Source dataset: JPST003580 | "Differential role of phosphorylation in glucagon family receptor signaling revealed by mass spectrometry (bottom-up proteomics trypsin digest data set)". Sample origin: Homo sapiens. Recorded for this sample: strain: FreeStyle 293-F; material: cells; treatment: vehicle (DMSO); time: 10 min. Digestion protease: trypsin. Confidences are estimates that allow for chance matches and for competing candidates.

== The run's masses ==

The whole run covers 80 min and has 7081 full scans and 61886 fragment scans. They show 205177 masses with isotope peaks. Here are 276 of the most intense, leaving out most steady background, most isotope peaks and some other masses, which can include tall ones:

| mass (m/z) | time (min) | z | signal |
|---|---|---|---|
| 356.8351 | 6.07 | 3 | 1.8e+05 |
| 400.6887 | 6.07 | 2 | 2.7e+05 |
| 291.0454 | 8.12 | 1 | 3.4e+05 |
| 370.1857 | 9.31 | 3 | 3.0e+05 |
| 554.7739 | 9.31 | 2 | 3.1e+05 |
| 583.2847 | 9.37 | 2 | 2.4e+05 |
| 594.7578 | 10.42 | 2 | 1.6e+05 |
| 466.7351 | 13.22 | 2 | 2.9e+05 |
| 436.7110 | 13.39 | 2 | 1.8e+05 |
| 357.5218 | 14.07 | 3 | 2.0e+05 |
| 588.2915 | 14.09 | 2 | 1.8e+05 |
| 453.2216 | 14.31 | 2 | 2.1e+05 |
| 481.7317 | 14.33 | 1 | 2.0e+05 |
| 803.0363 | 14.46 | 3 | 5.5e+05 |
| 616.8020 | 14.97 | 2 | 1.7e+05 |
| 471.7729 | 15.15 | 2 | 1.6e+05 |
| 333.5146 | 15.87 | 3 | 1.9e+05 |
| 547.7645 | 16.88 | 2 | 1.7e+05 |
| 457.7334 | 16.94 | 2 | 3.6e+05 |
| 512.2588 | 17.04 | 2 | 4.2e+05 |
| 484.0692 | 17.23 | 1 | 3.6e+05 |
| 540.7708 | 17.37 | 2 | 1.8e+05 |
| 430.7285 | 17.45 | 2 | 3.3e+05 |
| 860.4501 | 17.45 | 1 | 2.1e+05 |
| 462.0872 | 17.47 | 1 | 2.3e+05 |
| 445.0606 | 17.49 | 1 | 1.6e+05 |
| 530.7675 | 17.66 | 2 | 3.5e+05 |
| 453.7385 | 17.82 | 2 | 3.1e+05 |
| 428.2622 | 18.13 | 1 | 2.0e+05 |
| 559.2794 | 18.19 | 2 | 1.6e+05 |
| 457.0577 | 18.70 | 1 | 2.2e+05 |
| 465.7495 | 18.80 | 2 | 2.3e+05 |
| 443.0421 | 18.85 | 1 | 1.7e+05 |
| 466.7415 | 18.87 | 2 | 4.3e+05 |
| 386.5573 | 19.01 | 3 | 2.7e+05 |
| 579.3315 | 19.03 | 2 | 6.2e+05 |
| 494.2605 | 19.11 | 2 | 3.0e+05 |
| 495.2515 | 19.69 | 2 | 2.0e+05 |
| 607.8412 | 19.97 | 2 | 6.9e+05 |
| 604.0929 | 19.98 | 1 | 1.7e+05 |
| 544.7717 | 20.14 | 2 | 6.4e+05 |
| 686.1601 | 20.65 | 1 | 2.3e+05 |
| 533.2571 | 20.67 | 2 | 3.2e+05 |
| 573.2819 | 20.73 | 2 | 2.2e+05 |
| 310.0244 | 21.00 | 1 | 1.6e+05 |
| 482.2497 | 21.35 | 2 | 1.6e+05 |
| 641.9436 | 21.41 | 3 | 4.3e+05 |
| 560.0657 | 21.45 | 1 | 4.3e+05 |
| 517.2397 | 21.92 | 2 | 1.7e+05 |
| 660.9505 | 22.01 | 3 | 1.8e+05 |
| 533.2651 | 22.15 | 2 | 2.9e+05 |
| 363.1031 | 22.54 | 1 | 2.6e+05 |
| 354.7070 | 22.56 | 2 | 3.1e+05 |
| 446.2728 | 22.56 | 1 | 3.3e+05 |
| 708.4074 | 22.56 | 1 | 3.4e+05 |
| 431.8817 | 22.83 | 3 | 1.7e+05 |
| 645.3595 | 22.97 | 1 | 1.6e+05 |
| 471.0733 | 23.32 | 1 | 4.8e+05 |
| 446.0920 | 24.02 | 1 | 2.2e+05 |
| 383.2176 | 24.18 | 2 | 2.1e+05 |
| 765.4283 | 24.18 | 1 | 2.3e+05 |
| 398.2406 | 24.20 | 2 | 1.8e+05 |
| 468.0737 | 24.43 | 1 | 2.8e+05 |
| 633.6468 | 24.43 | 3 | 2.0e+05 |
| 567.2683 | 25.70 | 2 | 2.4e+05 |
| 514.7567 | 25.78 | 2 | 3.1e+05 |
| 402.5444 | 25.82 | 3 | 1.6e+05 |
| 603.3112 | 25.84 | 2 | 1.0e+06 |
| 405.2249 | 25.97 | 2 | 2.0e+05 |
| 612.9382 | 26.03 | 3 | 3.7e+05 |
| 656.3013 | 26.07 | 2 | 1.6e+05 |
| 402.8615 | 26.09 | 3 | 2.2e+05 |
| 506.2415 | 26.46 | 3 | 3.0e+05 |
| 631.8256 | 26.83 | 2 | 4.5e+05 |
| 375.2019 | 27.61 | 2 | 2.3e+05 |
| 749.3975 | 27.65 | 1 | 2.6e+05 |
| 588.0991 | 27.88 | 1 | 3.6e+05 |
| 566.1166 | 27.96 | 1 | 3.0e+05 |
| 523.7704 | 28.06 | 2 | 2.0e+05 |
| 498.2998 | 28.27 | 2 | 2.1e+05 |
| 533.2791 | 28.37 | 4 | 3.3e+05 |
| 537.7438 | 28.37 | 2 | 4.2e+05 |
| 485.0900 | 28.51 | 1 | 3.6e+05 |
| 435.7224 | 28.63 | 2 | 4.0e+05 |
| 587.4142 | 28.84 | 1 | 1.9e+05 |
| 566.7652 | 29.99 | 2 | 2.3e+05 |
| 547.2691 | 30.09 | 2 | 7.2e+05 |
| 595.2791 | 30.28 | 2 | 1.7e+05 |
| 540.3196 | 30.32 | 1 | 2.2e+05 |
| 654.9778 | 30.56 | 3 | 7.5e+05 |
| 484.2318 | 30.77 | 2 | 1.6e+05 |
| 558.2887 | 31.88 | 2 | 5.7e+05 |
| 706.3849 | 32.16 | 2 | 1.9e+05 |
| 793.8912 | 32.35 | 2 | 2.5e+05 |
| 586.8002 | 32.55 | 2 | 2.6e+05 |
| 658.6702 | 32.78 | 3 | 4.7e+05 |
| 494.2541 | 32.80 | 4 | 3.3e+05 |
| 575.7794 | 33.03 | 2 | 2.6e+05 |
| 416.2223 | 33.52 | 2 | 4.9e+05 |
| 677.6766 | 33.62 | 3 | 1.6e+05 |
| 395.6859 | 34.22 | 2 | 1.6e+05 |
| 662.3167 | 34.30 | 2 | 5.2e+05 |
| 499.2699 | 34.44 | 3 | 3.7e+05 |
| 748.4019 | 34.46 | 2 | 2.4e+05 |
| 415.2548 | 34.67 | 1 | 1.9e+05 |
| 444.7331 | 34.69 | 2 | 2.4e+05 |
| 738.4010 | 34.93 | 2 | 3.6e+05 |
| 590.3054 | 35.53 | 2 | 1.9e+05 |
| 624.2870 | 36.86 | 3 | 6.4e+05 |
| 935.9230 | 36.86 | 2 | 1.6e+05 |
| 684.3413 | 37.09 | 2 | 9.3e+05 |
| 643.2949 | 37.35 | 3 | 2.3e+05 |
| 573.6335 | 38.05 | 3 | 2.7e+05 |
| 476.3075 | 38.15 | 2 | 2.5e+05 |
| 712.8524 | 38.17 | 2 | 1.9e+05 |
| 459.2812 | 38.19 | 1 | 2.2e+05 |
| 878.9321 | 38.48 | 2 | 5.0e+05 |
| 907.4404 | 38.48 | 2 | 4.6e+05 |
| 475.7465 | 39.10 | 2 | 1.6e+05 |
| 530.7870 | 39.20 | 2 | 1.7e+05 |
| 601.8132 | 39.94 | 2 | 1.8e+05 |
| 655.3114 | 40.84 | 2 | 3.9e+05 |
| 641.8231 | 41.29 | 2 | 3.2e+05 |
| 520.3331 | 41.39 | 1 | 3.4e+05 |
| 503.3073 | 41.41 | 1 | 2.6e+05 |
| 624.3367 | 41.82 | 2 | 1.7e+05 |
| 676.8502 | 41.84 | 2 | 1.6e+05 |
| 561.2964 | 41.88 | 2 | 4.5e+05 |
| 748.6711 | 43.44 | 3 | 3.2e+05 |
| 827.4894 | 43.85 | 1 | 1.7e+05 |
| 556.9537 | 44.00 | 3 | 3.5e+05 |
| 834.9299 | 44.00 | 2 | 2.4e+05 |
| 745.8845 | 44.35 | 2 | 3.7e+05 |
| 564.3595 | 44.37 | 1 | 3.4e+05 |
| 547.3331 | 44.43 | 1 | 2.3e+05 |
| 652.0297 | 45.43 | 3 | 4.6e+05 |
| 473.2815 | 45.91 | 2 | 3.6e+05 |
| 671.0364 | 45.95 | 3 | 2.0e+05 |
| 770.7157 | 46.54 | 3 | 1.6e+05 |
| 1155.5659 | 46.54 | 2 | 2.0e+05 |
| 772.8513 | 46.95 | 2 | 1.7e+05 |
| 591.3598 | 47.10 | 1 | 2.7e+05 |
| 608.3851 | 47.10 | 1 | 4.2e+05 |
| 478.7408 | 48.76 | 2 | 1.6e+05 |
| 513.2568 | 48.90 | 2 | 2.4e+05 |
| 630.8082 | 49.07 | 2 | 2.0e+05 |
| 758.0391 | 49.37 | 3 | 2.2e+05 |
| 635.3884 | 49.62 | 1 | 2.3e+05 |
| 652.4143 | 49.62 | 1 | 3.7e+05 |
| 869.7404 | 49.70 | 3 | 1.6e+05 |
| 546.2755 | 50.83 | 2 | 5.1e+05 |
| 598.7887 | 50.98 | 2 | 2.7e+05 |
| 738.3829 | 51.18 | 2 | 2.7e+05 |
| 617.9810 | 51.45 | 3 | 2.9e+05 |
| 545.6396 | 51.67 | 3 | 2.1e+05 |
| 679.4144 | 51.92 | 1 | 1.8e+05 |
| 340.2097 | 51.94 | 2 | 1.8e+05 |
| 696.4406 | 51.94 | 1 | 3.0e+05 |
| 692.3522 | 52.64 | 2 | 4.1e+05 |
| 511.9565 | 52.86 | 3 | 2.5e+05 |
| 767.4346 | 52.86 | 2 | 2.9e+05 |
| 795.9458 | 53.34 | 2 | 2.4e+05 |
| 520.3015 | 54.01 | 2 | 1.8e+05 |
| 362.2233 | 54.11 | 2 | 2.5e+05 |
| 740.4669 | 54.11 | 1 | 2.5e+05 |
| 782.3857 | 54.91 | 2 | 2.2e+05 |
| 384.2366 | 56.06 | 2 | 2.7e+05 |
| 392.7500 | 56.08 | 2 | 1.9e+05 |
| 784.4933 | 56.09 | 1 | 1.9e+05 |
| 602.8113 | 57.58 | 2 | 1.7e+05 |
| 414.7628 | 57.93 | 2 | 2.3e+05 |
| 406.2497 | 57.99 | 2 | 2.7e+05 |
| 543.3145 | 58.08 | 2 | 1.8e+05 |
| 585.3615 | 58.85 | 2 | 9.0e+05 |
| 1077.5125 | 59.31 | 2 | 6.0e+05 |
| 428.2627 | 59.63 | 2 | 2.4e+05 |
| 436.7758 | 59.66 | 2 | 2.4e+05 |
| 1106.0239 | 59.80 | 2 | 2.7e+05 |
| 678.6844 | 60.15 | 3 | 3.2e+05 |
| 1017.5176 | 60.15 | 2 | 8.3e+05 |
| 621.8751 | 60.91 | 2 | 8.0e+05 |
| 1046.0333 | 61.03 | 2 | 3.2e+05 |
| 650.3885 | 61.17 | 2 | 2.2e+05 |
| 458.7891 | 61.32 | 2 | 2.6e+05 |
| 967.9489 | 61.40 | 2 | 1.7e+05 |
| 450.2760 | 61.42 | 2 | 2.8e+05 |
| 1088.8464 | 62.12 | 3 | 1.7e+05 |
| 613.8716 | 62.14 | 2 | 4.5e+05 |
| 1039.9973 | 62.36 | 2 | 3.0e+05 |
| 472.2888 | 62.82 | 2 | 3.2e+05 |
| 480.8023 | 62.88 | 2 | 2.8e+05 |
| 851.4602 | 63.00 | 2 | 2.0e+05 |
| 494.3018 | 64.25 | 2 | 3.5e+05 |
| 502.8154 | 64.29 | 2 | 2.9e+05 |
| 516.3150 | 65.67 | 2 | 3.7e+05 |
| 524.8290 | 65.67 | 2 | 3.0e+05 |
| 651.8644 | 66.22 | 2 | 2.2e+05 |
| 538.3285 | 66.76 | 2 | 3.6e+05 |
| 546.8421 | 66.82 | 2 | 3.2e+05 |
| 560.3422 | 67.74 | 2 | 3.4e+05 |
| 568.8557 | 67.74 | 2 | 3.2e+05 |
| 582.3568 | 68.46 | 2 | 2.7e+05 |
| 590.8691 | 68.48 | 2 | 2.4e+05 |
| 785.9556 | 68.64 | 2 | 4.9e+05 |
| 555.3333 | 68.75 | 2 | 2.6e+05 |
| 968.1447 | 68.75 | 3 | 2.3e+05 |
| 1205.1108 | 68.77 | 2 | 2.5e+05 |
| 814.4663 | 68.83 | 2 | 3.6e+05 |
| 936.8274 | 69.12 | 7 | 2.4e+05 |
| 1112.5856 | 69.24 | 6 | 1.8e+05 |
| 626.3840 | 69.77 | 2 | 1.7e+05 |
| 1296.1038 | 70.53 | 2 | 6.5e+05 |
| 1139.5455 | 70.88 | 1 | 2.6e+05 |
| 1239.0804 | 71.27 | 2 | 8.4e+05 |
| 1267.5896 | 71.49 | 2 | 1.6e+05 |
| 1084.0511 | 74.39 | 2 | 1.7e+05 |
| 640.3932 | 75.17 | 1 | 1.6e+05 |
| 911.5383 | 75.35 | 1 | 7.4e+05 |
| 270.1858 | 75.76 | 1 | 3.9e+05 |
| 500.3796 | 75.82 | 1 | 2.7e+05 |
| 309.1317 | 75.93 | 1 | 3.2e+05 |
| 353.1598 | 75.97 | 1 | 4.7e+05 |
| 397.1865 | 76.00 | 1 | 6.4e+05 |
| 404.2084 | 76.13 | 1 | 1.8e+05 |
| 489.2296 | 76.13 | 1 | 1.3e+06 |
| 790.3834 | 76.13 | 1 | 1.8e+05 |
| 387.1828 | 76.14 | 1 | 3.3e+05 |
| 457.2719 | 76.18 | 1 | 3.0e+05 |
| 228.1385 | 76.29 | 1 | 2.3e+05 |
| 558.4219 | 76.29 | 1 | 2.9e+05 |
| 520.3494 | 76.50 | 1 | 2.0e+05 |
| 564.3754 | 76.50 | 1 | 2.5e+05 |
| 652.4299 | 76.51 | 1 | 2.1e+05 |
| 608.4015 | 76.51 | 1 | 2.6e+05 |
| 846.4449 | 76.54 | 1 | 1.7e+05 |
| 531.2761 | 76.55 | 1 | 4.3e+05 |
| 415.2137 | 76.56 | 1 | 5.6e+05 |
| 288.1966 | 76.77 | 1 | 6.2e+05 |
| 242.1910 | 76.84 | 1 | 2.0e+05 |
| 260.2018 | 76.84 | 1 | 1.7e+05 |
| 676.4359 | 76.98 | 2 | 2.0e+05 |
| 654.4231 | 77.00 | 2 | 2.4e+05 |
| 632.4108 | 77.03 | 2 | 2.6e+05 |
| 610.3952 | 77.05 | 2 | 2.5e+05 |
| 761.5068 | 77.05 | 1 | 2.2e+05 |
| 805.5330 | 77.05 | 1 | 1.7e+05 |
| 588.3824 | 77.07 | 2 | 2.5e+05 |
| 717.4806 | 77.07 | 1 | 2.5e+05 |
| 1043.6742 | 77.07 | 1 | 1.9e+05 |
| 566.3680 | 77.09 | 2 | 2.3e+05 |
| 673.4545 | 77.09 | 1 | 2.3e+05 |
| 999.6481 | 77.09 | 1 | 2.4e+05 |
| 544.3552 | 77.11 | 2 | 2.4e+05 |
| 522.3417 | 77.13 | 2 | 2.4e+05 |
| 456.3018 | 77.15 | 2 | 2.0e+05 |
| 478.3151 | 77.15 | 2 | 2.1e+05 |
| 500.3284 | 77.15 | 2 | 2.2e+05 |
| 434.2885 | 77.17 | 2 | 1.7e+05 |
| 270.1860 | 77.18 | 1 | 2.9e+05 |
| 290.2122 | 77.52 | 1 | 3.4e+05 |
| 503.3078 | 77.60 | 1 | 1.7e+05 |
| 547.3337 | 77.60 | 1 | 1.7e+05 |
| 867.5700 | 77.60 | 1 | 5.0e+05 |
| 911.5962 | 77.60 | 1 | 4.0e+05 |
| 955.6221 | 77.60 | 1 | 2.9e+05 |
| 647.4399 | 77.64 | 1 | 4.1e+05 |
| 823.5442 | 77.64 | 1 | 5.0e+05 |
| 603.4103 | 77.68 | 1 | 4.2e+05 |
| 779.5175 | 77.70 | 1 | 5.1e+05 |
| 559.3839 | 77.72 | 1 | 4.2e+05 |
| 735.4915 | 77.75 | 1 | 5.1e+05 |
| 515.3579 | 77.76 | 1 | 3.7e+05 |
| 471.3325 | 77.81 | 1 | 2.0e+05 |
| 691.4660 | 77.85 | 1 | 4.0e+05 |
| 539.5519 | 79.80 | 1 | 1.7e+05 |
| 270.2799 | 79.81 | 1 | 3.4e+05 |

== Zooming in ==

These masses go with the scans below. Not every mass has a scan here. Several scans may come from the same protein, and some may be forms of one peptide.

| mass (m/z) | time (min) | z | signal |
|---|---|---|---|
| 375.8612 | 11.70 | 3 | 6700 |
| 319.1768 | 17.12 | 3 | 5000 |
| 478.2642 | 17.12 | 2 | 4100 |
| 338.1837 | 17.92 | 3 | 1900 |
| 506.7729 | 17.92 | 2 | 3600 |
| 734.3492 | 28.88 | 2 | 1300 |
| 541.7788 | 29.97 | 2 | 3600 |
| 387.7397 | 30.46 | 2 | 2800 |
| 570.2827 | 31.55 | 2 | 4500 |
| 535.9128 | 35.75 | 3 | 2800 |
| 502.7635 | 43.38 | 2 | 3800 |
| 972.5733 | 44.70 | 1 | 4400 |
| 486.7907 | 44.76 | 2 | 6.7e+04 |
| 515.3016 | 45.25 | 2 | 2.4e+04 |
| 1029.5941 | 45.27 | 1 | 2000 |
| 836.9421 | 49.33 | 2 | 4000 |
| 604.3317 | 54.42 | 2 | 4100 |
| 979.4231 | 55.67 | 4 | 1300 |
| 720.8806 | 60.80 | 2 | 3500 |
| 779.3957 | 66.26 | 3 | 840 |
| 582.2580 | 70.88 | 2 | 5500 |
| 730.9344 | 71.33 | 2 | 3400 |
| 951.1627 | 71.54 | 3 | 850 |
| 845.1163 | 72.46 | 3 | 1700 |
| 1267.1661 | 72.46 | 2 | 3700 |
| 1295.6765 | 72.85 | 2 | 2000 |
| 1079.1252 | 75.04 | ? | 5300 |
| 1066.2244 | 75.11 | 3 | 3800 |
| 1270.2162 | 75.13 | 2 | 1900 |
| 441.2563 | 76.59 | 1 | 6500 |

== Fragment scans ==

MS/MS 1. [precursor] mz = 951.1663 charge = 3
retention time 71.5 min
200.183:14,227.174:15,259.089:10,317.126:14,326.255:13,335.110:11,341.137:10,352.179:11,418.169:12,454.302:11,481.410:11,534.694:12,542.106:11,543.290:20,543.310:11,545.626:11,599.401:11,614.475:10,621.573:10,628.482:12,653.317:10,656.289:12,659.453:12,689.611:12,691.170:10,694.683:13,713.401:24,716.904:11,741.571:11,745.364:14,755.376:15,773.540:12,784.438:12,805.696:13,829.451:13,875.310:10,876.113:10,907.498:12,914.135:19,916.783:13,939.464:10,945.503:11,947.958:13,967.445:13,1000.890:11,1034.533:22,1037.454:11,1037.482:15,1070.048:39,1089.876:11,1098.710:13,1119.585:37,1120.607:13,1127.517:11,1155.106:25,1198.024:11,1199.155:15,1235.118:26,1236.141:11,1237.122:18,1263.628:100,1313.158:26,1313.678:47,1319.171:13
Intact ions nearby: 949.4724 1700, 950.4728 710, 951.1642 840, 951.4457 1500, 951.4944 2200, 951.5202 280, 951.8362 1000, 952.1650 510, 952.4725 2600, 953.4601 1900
Fragment assignments:
mz,ion
227.17,b2
317.13,VGC[+57.0215] internal
543.29,b5
713.40,b7
784.44,b8
945.50,p-NH3³⁺
1034.53,y19²⁺
1037.45,y8
1070.05,y20²⁺
1119.59,y21²⁺
1155.11,y22²⁺
1235.12,y23²⁺
1236.14,b24²⁺
1263.63,y24²⁺
1313.16,y25²⁺
Peptide: LLVGC[+57.0215]AVAVLAVHGAGNLVNTYYDFSK [90%]

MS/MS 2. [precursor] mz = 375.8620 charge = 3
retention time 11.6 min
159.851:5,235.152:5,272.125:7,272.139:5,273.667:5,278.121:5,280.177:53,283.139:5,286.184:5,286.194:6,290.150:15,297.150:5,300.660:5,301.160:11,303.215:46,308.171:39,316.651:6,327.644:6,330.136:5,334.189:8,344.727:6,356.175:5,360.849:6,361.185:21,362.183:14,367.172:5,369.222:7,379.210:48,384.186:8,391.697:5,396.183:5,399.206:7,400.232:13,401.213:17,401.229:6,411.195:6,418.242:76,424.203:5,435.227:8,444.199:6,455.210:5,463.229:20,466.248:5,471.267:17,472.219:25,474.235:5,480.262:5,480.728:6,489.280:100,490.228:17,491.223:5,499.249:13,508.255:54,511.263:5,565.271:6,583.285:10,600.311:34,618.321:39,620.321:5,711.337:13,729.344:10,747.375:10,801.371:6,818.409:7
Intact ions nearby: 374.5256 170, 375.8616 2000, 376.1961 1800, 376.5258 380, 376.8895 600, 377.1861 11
Fragment assignments:
mz,ion
280.18,a2
286.18,y2-NH3
300.66,y5-H2O²⁺
303.22,y2
308.17,b2
379.21,b3
400.23,y3-H2O
401.21,y3-NH3
418.24,y3
466.25,y8²⁺
471.27,y4-H2O
472.22,EADR internal
489.28,y4
490.23,b8²⁺
508.26,b4
600.31,y5-H2O
618.32,y5
747.38,y6
801.37,y7-NH3
818.41,y7
Peptide: [+57.0215]-HIAEEADRK [75%] / H[+57.0215]IAEEADRK [15%]
Localization is not certain.

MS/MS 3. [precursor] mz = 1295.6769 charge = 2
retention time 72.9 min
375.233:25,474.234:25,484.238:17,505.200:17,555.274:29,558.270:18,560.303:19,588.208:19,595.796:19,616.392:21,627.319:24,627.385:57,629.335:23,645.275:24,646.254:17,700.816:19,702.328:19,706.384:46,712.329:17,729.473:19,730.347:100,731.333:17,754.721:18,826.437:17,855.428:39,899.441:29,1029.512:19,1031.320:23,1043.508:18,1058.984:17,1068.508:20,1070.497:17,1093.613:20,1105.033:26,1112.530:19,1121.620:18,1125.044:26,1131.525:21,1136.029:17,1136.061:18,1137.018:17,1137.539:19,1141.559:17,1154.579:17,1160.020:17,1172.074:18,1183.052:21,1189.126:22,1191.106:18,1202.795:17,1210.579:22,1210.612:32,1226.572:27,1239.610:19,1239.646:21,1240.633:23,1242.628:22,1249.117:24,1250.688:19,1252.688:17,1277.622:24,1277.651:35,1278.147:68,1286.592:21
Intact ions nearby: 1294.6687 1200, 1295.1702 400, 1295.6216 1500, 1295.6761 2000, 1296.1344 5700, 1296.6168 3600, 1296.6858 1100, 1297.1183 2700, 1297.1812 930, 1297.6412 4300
Fragment assignments:
mz,ion
375.23,y3
484.24,b4
555.27,b5
729.47,y6
826.44,b8
1121.62,y9
1210.58,b11-NH3
1250.69,y10
Peptide: [+57.0215]-SPEIAASLWQSLEYTQILQTVR [40%]

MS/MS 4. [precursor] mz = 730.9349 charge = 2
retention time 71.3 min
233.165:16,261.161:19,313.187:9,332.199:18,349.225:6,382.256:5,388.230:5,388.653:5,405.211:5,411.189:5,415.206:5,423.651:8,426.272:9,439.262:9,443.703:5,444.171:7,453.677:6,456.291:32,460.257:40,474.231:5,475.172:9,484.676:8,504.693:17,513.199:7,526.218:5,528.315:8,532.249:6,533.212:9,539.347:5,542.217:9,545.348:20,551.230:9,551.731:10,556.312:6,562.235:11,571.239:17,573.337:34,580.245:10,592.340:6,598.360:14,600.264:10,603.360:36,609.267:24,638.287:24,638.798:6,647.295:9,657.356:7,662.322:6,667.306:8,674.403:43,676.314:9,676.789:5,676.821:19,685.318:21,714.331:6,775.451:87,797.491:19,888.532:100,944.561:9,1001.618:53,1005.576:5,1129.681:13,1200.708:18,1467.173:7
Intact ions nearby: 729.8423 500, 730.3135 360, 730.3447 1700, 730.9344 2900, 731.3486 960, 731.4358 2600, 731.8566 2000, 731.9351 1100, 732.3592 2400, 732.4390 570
Fragment assignments:
mz,ion
233.17,a2
261.16,b2
313.19,LAQ internal
332.20,b3
388.23,y7²⁺
426.27,LAQI internal
439.26,y4-NH3
456.29,y4
460.26,b4
545.35,a5
556.31,b5-NH3
573.34,b5
592.34,y11-NH3²⁺
603.36,y5
674.40,y6
775.45,y7
888.53,y8
1001.62,y9
1005.58,b9
1129.68,y10
1200.71,y11
Peptide: FLAQILTAFPALR [99%]

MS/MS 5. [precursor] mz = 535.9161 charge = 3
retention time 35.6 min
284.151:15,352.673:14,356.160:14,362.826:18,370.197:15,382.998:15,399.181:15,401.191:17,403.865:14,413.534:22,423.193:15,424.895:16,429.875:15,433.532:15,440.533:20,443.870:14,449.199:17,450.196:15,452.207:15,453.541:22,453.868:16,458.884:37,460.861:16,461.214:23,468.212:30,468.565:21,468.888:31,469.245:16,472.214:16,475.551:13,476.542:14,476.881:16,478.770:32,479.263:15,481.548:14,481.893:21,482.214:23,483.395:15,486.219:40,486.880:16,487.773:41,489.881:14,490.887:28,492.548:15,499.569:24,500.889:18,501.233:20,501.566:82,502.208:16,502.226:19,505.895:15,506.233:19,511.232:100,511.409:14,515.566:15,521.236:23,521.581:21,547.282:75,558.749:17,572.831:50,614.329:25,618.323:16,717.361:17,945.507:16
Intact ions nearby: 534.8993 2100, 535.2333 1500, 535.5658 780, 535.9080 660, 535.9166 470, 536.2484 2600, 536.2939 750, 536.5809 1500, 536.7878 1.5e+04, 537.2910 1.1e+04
Fragment assignments: nothing assigned
Peptide: unidentified

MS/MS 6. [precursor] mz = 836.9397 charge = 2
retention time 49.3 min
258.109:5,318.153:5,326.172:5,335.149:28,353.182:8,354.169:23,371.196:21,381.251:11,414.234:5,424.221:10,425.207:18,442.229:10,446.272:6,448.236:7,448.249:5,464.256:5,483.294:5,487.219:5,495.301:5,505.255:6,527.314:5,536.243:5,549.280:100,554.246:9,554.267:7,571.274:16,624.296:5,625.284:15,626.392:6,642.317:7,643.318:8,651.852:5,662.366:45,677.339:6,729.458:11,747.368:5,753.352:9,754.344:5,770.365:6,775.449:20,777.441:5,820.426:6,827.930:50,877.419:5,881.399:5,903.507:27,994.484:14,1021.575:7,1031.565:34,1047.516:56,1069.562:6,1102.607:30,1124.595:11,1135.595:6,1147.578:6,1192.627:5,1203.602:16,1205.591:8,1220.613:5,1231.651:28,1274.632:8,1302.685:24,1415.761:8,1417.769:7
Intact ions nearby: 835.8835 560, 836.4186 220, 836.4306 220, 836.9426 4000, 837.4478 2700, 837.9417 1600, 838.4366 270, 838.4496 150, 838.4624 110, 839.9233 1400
Fragment assignments:
mz,ion
258.11,b2
335.15,y2
353.18,b3-H2O
354.17,b3-NH3
371.20,b3
414.23,a4
424.22,b4-H2O
425.21,b4-NH3
442.23,b4
448.24,y3
483.29,QQLI internal
549.28,y4
554.25,b5-NH3
571.27,b5
624.30,b6-H2O
625.28,b6-NH3
642.32,b6
651.85,y11²⁺
662.37,y5
753.35,b7-NH3
770.37,b7
775.45,y6
827.93,p-H2O²⁺
881.40,b8-NH3
903.51,y7
994.48,b9-NH3
1031.57,y8
1102.61,y9
1124.60,b10
1231.65,y10
1302.69,y11
1415.76,y12
Peptide: QEIAEAQQLITIC[+57.0215]R [99%]
Likely interfering peptide: YSQTGNYELAVALSR (2+, m/z 836.42): y4 446.27, y7 729.46, y9 1021.58, y11 1192.63

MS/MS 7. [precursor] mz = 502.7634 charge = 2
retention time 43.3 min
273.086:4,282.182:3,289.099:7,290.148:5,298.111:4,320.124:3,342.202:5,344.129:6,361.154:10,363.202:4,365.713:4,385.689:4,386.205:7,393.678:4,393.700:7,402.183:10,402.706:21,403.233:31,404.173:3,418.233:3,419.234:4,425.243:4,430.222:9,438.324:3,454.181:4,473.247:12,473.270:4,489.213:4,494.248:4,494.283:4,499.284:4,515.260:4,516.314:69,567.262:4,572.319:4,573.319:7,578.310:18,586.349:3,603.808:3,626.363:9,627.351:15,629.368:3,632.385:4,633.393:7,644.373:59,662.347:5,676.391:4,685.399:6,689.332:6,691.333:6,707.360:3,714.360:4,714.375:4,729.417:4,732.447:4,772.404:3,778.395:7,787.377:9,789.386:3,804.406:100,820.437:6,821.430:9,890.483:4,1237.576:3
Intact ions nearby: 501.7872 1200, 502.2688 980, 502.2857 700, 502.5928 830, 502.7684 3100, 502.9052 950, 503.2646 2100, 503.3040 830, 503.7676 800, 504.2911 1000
Fragment assignments:
mz,ion
289.10,C[+57.0215]Q internal
290.15,y2
342.20,LLD internal
361.15,b3
386.21,y3-NH3
393.70,y6-H2O²⁺
402.18,LC[+57.0215]Q internal
402.71,y6²⁺
403.23,y3
489.21,b4
494.25,p-NH3²⁺
499.28,y4-NH3
516.31,y4
626.36,y5-H2O
627.35,y5-NH3
644.37,y5
787.38,y6-NH3
804.41,y6
Peptide: SLC[+57.0215]QLLDR [99%]

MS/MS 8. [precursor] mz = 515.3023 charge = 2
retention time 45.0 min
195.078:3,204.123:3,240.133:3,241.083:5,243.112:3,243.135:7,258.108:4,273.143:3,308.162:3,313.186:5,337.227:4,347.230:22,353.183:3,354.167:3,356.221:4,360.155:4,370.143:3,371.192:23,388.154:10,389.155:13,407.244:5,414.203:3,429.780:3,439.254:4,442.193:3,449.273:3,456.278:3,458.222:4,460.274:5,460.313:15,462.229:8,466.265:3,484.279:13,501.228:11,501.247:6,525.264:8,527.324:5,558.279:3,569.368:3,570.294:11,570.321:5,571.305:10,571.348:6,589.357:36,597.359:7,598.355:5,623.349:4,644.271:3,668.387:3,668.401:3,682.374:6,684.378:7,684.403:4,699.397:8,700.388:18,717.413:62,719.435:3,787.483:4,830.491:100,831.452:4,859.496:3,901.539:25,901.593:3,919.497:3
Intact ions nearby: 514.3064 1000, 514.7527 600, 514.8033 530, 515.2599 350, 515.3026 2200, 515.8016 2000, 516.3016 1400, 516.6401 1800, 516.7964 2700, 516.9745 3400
Fragment assignments:
mz,ion
243.14,EL internal
258.11,QE internal
313.19,b3
347.23,y3
353.18,LQE-H2O internal
356.22,ELL internal
371.19,LQE internal
407.24,y7-NH3²⁺
460.31,y4
484.28,LQEL internal
570.29,b5
571.35,y5-H2O
589.36,y5
699.40,y6-H2O
700.39,y6-NH3
717.41,y6
830.49,y7
901.54,y8
Peptide: [+57.0215]-AALQELLSK [90%]

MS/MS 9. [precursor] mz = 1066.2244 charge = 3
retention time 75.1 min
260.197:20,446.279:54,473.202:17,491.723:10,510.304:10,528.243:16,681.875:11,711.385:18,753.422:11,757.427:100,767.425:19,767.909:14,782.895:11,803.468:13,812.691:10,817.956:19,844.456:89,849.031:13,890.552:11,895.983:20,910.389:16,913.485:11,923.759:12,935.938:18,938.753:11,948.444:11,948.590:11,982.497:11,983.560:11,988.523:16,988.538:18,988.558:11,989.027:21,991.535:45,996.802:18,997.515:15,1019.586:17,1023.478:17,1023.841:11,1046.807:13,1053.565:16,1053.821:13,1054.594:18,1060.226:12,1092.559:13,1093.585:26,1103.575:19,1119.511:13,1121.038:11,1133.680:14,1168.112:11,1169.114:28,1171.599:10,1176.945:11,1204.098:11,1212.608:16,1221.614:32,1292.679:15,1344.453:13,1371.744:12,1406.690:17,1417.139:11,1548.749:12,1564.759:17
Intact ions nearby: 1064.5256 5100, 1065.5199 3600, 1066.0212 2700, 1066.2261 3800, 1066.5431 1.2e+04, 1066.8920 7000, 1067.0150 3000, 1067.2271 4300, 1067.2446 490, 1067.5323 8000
Fragment assignments:
mz,ion
260.20,y2
446.28,y3
757.43,y6
767.43,b13²⁺
782.90,y14²⁺
844.46,y7
895.98,b16²⁺
988.52,b18²⁺
989.03,b18²⁺+i
991.54,y8
1060.23,p-H2O³⁺
1092.56,y9
1103.58,b20²⁺
1168.11,b21-H2O²⁺
1221.61,y10
1406.69,y12
1564.76,y14
Peptide: DLAIHILELLC[+57.0215]EIVSANAETFSPDVWIK [90%]

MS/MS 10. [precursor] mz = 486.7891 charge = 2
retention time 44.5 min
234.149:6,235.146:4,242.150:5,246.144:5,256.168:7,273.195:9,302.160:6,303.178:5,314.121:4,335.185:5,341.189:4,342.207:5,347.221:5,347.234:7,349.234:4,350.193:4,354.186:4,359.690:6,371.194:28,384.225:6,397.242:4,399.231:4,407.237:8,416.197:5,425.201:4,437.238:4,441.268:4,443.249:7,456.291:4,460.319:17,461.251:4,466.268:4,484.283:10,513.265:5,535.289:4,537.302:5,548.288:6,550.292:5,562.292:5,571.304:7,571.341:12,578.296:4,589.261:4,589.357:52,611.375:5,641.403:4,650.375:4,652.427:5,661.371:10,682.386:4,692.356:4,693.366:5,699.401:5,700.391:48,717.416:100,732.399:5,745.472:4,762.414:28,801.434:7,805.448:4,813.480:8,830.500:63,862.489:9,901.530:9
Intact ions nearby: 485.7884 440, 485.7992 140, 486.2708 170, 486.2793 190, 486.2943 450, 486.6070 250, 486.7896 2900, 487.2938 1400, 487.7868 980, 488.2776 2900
Against scan 8, this peptide measures about 57.03 Da lighter. Recurring here: that scan's y3, y4, y5, y6, y7 and y8. Moved by the same mass: that scan's b5 to 513.27.
Fragment assignments:
mz,ion
234.15,y2
242.15,LQ internal
256.17,b3
347.23,y3
371.19,LQE internal
384.23,b4
407.24,y7-NH3²⁺
443.25,ELLS internal
460.32,y4
513.27,b5
571.34,y5-H2O
589.36,y5
699.40,y6-H2O
700.39,y6-NH3
717.42,y6
813.48,y7-NH3
830.50,y7
901.53,y8
Peptide: AALQELLSK [99%]

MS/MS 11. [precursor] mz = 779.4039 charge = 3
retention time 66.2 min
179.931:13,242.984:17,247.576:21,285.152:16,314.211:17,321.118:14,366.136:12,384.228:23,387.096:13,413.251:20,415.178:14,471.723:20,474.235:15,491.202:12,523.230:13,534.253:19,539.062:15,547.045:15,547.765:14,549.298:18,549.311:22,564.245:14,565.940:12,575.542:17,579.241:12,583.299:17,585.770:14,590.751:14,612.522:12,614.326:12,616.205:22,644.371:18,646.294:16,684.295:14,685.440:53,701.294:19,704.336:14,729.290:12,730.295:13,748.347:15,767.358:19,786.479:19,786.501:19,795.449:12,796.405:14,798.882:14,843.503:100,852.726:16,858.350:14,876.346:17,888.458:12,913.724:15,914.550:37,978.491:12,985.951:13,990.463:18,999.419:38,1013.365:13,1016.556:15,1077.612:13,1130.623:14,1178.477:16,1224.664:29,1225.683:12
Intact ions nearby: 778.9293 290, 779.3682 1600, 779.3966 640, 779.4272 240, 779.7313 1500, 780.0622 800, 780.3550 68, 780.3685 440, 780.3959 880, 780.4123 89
Fragment assignments:
mz,ion
285.15,b2
384.23,b3
413.25,y8-H2O²⁺
616.21,PNC[+57.0215]DE internal
685.44,y6
729.29,PNC[+57.0215]DEI internal
786.48,y7
843.50,y8
914.55,y9
999.42,b8
1077.61,y10
1224.66,y11
Peptide: [+57.0215]-VQVPNC[+57.0215]DEIFYAGTGNLLLR [40%]

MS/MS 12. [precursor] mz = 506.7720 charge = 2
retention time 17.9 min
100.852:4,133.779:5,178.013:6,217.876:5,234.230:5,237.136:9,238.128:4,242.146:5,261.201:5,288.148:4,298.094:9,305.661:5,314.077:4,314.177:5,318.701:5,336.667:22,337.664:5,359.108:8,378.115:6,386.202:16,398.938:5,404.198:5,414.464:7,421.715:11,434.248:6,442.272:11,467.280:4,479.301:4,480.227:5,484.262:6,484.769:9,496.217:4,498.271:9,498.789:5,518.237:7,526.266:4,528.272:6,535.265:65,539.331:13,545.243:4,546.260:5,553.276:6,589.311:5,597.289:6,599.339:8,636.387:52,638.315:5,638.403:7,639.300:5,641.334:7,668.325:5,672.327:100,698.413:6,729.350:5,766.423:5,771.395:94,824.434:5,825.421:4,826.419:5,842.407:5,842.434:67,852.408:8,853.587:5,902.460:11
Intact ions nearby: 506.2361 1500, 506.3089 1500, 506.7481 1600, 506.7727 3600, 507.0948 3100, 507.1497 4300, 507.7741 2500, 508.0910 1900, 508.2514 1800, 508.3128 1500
Fragment assignments:
mz,ion
237.14,VH internal
242.15,b2
336.67,y5²⁺
386.20,y6²⁺
421.72,y7²⁺
518.24,y4-NH3
535.27,y4
638.32,b5
672.33,y5
771.40,y6
824.43,y7-H2O
842.43,y7
Peptide: [+57.0215]-IAVHC[+57.0215]TVR [85%]

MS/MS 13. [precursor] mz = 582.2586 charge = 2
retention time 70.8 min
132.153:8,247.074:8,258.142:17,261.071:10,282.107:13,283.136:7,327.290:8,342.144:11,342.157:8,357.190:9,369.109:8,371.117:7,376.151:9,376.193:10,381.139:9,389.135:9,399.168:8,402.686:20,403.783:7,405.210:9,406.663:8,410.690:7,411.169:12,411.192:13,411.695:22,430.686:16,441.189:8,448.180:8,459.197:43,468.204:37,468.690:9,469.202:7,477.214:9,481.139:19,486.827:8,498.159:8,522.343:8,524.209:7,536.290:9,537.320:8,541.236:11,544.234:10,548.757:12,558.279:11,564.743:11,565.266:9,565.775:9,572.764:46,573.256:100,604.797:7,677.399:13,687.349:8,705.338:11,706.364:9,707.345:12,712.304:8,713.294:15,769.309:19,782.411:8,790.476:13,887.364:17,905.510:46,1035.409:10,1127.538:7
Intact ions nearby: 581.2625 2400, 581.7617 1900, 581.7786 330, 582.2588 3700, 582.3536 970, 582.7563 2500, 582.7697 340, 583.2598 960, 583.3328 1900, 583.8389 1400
Fragment assignments: nothing assigned
Peptide: no reliable match

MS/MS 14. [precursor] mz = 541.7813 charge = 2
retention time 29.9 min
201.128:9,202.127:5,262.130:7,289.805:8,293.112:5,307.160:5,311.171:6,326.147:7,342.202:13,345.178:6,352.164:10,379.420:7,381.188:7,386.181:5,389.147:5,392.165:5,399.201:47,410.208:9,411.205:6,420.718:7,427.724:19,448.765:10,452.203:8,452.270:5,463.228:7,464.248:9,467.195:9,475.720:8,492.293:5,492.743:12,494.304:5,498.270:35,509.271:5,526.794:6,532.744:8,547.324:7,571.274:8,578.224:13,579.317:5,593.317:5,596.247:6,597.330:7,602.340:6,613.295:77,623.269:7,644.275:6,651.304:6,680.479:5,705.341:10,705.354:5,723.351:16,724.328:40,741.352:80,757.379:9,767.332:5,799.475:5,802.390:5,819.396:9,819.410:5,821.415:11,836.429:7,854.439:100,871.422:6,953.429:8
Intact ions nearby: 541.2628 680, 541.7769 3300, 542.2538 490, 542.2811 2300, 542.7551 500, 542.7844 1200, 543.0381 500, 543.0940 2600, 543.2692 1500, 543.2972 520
Fragment assignments:
mz,ion
342.20,b3
352.16,DVH internal
381.19,y3-H2O
399.20,y3
411.21,b7²⁺
427.72,y7²⁺
498.27,y4
613.30,y5
723.35,y6-H2O
724.33,y6-NH3
741.35,y6
821.42,b7
836.43,y7-H2O
854.44,y7
Peptide: DILQDVHDK [99%]

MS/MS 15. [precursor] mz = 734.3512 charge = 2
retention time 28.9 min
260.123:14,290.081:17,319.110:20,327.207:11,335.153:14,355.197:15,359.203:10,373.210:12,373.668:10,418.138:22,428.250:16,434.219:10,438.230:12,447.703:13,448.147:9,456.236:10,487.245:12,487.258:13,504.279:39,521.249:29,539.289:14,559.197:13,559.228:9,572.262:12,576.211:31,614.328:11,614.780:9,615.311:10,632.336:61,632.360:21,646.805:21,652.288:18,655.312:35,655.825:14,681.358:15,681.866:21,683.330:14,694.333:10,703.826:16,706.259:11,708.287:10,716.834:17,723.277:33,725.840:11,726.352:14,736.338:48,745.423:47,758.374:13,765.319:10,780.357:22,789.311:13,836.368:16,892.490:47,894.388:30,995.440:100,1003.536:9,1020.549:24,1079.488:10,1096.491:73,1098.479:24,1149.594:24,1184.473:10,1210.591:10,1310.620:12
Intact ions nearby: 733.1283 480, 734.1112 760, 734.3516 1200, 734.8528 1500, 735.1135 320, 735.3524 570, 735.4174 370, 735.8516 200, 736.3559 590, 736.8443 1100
Fragment assignments:
mz,ion
319.11,b3
373.21,y6²⁺
418.14,C[+57.0215]EQ internal
438.23,y7-NH3²⁺
448.15,b4
504.28,y4
576.21,b5
614.33,y5-H2O
615.31,y5-NH3
632.34,y5
646.81,y10-NH3²⁺
655.31,y10²⁺
706.26,b6-NH3
723.28,b6
725.84,p-NH3²⁺
745.42,y6
836.37,b7
892.49,y7
1020.55,y8
1149.59,y9
Peptide: SAC[+57.0215]EQFIQQQTK [99%]
Likely interfering peptide: TGTLTTNQMSVC[+57.0215]R (2+, m/z 734.85): b3 260.12, y2 335.15, y3 434.22, y4 521.25, y5 652.29, y7 894.39, y8 995.44, y9 1096.49, y11 1310.62

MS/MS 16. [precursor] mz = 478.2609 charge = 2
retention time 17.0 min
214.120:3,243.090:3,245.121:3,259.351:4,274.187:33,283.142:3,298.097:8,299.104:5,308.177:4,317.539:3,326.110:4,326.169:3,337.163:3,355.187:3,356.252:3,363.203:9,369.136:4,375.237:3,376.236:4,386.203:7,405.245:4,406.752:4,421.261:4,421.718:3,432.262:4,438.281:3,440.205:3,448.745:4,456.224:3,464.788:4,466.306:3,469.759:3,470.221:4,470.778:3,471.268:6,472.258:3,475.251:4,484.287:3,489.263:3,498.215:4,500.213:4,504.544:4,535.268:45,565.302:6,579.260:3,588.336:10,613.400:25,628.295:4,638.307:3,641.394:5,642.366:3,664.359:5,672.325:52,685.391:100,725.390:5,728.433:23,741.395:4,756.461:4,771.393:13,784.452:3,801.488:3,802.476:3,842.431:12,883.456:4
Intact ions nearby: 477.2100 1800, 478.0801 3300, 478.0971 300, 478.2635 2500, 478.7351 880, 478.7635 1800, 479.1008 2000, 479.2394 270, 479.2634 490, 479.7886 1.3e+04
Against scan 12, this peptide measures about 57.02 Da lighter. Recurring here: scan 12's y4, y5, y6, y6²⁺, y7 and y7²⁺.
Fragment assignments:
mz,ion
274.19,y2
375.24,y3
386.20,y6²⁺
421.26,b4
421.72,y7²⁺
498.22,VHC[+57.0215]T internal
535.27,y4
672.33,y5
771.39,y6
842.43,y7
Peptide: IAVHC[+57.0215]TVR [99%]

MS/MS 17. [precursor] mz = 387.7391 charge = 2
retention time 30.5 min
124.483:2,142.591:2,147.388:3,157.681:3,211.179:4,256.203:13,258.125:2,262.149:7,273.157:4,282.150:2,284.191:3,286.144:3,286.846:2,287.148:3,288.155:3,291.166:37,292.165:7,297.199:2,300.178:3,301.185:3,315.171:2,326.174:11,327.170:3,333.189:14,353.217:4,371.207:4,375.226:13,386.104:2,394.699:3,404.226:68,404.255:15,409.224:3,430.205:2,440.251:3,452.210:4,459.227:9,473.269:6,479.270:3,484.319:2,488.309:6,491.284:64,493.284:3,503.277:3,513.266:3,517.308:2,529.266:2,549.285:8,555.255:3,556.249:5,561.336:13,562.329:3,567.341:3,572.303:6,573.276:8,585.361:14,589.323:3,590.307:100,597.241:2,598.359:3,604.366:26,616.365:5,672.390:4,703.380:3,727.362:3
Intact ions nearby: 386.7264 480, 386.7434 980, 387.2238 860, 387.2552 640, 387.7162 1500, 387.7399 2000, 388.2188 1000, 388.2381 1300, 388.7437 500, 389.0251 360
Fragment assignments:
mz,ion
256.20,a2
273.16,y3-H2O
288.16,SIS internal
291.17,y3
353.22,b3-H2O
404.26,y4
473.27,y5-H2O
484.32,b4
491.28,y5
604.37,y6
Peptide: [+57.0215]-LLSISGK [75%] / [+57.0215]-LLSLSGK [15%]
Leucine and isoleucine cannot be told apart here.

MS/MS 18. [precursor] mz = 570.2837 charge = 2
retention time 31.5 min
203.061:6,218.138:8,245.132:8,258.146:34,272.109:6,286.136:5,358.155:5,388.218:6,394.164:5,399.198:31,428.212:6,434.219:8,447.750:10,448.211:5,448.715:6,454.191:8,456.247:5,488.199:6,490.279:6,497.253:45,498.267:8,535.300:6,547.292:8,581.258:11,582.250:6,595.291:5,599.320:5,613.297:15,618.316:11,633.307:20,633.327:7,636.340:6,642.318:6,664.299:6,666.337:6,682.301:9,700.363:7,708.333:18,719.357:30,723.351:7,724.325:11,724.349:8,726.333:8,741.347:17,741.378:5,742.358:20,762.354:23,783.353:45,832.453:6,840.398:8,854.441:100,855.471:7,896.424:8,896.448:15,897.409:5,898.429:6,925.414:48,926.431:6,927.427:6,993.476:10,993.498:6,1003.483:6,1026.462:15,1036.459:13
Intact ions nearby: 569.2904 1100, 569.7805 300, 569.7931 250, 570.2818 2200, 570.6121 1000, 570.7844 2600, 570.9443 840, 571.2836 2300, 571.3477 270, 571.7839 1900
Fragment assignments:
mz,ion
258.15,a2
286.14,b2
399.20,y3
456.25,LQDV internal
498.27,y4
595.29,y5-H2O
613.30,y5
642.32,b5
723.35,y6-H2O
724.33,y6-NH3
724.35,b6-NH3
741.35,y6
741.38,b6
854.44,y7
993.48,b8
Peptide: [+57.0215]-DILQDVHDK [30%]

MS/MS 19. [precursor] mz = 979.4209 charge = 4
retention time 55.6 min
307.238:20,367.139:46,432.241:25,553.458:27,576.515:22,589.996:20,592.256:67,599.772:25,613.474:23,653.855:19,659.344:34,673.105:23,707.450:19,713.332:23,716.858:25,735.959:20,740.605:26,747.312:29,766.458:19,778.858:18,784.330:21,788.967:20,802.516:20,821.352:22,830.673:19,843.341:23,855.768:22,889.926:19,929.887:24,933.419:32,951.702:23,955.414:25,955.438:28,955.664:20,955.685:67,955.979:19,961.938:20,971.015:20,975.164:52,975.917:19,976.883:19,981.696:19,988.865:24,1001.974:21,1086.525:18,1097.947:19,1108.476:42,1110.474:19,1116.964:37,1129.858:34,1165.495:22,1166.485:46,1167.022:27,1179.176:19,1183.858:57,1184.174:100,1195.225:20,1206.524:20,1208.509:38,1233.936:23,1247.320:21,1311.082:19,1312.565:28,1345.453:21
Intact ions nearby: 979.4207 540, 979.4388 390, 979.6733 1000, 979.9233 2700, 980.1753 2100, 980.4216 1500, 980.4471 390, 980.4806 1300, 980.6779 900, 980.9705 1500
Fragment assignments: nothing assigned
Peptide: no reliable match

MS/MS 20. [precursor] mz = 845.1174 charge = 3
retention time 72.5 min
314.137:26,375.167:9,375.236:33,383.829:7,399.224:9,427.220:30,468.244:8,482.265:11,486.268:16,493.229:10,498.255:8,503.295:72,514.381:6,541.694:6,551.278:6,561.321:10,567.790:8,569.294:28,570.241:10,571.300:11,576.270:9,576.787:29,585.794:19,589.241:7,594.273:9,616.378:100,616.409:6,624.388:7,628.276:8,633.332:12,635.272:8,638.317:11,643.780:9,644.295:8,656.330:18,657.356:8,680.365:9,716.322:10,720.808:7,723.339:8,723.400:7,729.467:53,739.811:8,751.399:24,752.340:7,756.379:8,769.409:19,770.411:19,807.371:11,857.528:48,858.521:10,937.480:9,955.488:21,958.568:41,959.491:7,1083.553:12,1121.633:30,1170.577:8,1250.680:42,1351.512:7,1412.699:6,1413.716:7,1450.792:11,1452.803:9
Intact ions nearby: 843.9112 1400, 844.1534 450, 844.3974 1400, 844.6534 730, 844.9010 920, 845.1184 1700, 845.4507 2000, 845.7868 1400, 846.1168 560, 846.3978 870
Fragment assignments:
mz,ion
314.14,b3
375.24,y3
399.22,a4
427.22,b4
482.27,PEIAA internal
486.27,y4-NH3
493.23,SLEY internal
498.26,b5
503.30,y4
551.28,b6-H2O
561.32,y9²⁺
569.29,b6
616.38,y5
638.32,b7-H2O
656.33,b7
729.47,y6
751.40,b8-H2O
769.41,b8
857.53,y7
937.48,b9-H2O
955.49,b9
958.57,y8
1083.55,b10
1121.63,y9
1170.58,b11
1250.68,y10
1412.70,b13
1450.79,y12
Peptide: SPEIAASLWQSLEYTQILQTVR [99%]

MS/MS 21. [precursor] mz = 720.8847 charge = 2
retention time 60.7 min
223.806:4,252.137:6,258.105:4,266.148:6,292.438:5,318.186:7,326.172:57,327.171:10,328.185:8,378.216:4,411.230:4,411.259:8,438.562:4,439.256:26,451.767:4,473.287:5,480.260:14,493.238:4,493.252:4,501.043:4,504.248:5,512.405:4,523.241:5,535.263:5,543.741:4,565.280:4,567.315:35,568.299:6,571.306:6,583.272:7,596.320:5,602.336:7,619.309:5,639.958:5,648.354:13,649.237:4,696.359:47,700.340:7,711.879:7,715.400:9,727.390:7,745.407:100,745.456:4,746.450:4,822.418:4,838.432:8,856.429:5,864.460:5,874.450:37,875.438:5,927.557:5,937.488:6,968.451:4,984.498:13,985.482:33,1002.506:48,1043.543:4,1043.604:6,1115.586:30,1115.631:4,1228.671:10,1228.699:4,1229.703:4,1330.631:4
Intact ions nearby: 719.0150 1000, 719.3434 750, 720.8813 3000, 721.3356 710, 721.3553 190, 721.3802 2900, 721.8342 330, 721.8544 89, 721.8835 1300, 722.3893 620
Fragment assignments:
mz,ion
266.15,PPA internal
326.17,b3
411.26,a4
439.26,b4
480.26,y3
493.24,y8-NH3²⁺
567.32,b5
648.35,y5
696.36,b6
711.88,p-H2O²⁺
745.41,y6
856.43,y7-H2O
874.45,y7
984.50,y8-H2O
985.48,y8-NH3
1002.51,y8
1115.59,y9
1228.67,y10
Peptide: DPLLQEPPAWFK [99%]

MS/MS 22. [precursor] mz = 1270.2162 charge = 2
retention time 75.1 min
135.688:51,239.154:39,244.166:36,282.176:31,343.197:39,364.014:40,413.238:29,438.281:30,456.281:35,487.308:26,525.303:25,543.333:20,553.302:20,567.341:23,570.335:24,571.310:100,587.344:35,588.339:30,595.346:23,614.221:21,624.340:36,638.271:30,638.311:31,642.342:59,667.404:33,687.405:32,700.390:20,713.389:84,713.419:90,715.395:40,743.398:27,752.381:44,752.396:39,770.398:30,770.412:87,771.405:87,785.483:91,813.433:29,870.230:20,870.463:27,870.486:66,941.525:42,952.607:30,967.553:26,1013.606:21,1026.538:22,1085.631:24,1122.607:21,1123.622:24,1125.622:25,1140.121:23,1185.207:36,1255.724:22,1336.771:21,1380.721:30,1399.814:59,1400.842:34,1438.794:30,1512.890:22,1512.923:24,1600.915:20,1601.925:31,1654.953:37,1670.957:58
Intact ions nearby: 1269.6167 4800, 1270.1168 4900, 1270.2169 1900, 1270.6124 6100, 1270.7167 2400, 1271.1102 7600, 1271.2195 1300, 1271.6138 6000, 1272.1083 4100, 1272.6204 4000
Fragment assignments:
mz,ion
244.17,y2
343.20,b3
413.24,ALLD internal
456.28,b4
553.30,b5-H2O
571.31,b5
587.34,y5
624.34,b6-H2O
642.34,b6
713.39,b7
752.40,b8-H2O
770.40,b8
785.48,y7
1013.61,y9
1122.61,b12-H2O
1336.77,b14-H2O
1399.81,y13
1512.89,y14
1670.96,y16
Peptide: [+57.0215]-TALLDAAGVASLLTTAEVVVTEIPK [75%]

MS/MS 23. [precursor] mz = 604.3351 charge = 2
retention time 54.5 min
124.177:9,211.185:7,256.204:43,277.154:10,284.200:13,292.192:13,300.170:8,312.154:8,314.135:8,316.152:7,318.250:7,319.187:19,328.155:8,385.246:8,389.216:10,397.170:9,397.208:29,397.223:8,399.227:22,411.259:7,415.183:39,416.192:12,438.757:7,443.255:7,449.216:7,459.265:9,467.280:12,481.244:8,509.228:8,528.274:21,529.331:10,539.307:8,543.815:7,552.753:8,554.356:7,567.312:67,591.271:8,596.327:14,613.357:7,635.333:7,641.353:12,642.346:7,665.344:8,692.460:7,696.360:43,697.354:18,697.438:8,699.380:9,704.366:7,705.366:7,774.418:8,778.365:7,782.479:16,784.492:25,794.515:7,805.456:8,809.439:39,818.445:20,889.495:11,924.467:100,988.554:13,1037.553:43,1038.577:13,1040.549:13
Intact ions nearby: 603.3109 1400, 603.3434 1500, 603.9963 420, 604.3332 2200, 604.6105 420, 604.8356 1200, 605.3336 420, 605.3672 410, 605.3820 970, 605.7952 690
Fragment assignments:
mz,ion
256.20,a2
277.15,LY internal
284.20,b2
397.21,y3
399.23,b3
415.18,DIEG internal
567.31,y5
613.36,a5
641.35,b5
696.36,y6
809.44,y7
924.47,y8
1037.55,y9
Peptide: [+57.0215]-LLDIEGLYSK [80%]

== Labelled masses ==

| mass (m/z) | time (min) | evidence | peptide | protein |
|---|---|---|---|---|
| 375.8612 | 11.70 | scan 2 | [+57.0215]-HIAEEADRK (site uncertain) | TPM4 (or a close relative) |
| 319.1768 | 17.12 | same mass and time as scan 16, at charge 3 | IAVHC[+57.0215]TVR | RPL11 |
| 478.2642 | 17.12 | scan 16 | IAVHC[+57.0215]TVR | RPL11 |
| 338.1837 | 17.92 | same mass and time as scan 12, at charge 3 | [+57.0215]-IAVHC[+57.0215]TVR | RPL11 |
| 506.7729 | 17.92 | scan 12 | [+57.0215]-IAVHC[+57.0215]TVR | RPL11 |
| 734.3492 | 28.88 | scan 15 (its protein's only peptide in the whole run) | SAC[+57.0215]EQFIQQQTK | COG3 (rests on one peptide) |
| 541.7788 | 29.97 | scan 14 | DILQDVHDK | NUP205 |
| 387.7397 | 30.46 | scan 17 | [+57.0215]-LLSISGK (I or L uncertain) | NPM1 (or a close relative) |
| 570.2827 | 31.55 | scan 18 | [+57.0215]-DILQDVHDK (only a guess) | NUP205, if the peptide is right |
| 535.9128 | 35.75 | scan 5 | not assigned | - |
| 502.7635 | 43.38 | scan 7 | SLC[+57.0215]QLLDR | GEMIN4 |
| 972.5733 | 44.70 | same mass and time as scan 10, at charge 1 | AALQELLSK | RPS25 |
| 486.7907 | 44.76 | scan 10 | AALQELLSK | RPS25 |
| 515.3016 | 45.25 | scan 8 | [+57.0215]-AALQELLSK | RPS25 |
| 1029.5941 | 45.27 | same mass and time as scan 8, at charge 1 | [+57.0215]-AALQELLSK | RPS25 |
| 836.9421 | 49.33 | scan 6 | QEIAEAQQLITIC[+57.0215]R | COPA |
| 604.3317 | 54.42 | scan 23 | [+57.0215]-LLDIEGLYSK (uncertain) | NUP205, if the peptide is right |
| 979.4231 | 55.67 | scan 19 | not assigned | - |
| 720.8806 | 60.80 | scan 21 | DPLLQEPPAWFK | TMEM97 |
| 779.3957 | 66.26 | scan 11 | [+57.0215]-VQVPNC[+57.0215]DEIFYAGTGNLLLR (only a guess) | COPA, if the peptide is right |
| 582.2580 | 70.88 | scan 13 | not assigned | - |
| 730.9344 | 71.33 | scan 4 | FLAQILTAFPALR | GEMIN4 |
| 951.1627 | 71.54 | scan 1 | LLVGC[+57.0215]AVAVLAVHGAGNLVNTYYDFSK | UBIAD1 |
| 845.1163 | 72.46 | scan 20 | SPEIAASLWQSLEYTQILQTVR | NUP205 |
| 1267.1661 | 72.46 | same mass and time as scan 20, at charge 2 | SPEIAASLWQSLEYTQILQTVR | NUP205 |
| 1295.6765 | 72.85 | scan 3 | [+57.0215]-SPEIAASLWQSLEYTQILQTVR (only a guess) | NUP205, if the peptide is right |
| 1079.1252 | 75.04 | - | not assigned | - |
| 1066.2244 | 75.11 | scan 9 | DLAIHILELLC[+57.0215]EIVSANAETFSPDVWIK | GEMIN4 |
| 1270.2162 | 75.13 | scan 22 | [+57.0215]-TALLDAAGVASLLTTAEVVVTEIPK (uncertain) | HSPD1, if the peptide is right |
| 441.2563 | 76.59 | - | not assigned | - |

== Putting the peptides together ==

- Scans 4, 7 and 9: 3 peptides of Gem-associated protein 4 (GEMIN4, P57678). These scans cover residues 577-589, 700-707 and 727-754 of its 1058 residues.
- Scans 14 and 20: 2 peptides of Nuclear pore complex protein Nup205 (NUP205, Q92621). These scans cover residues 656-677 and 1313-1321 of its 2012 residues. Scans 3, 18 and 23 may belong here too.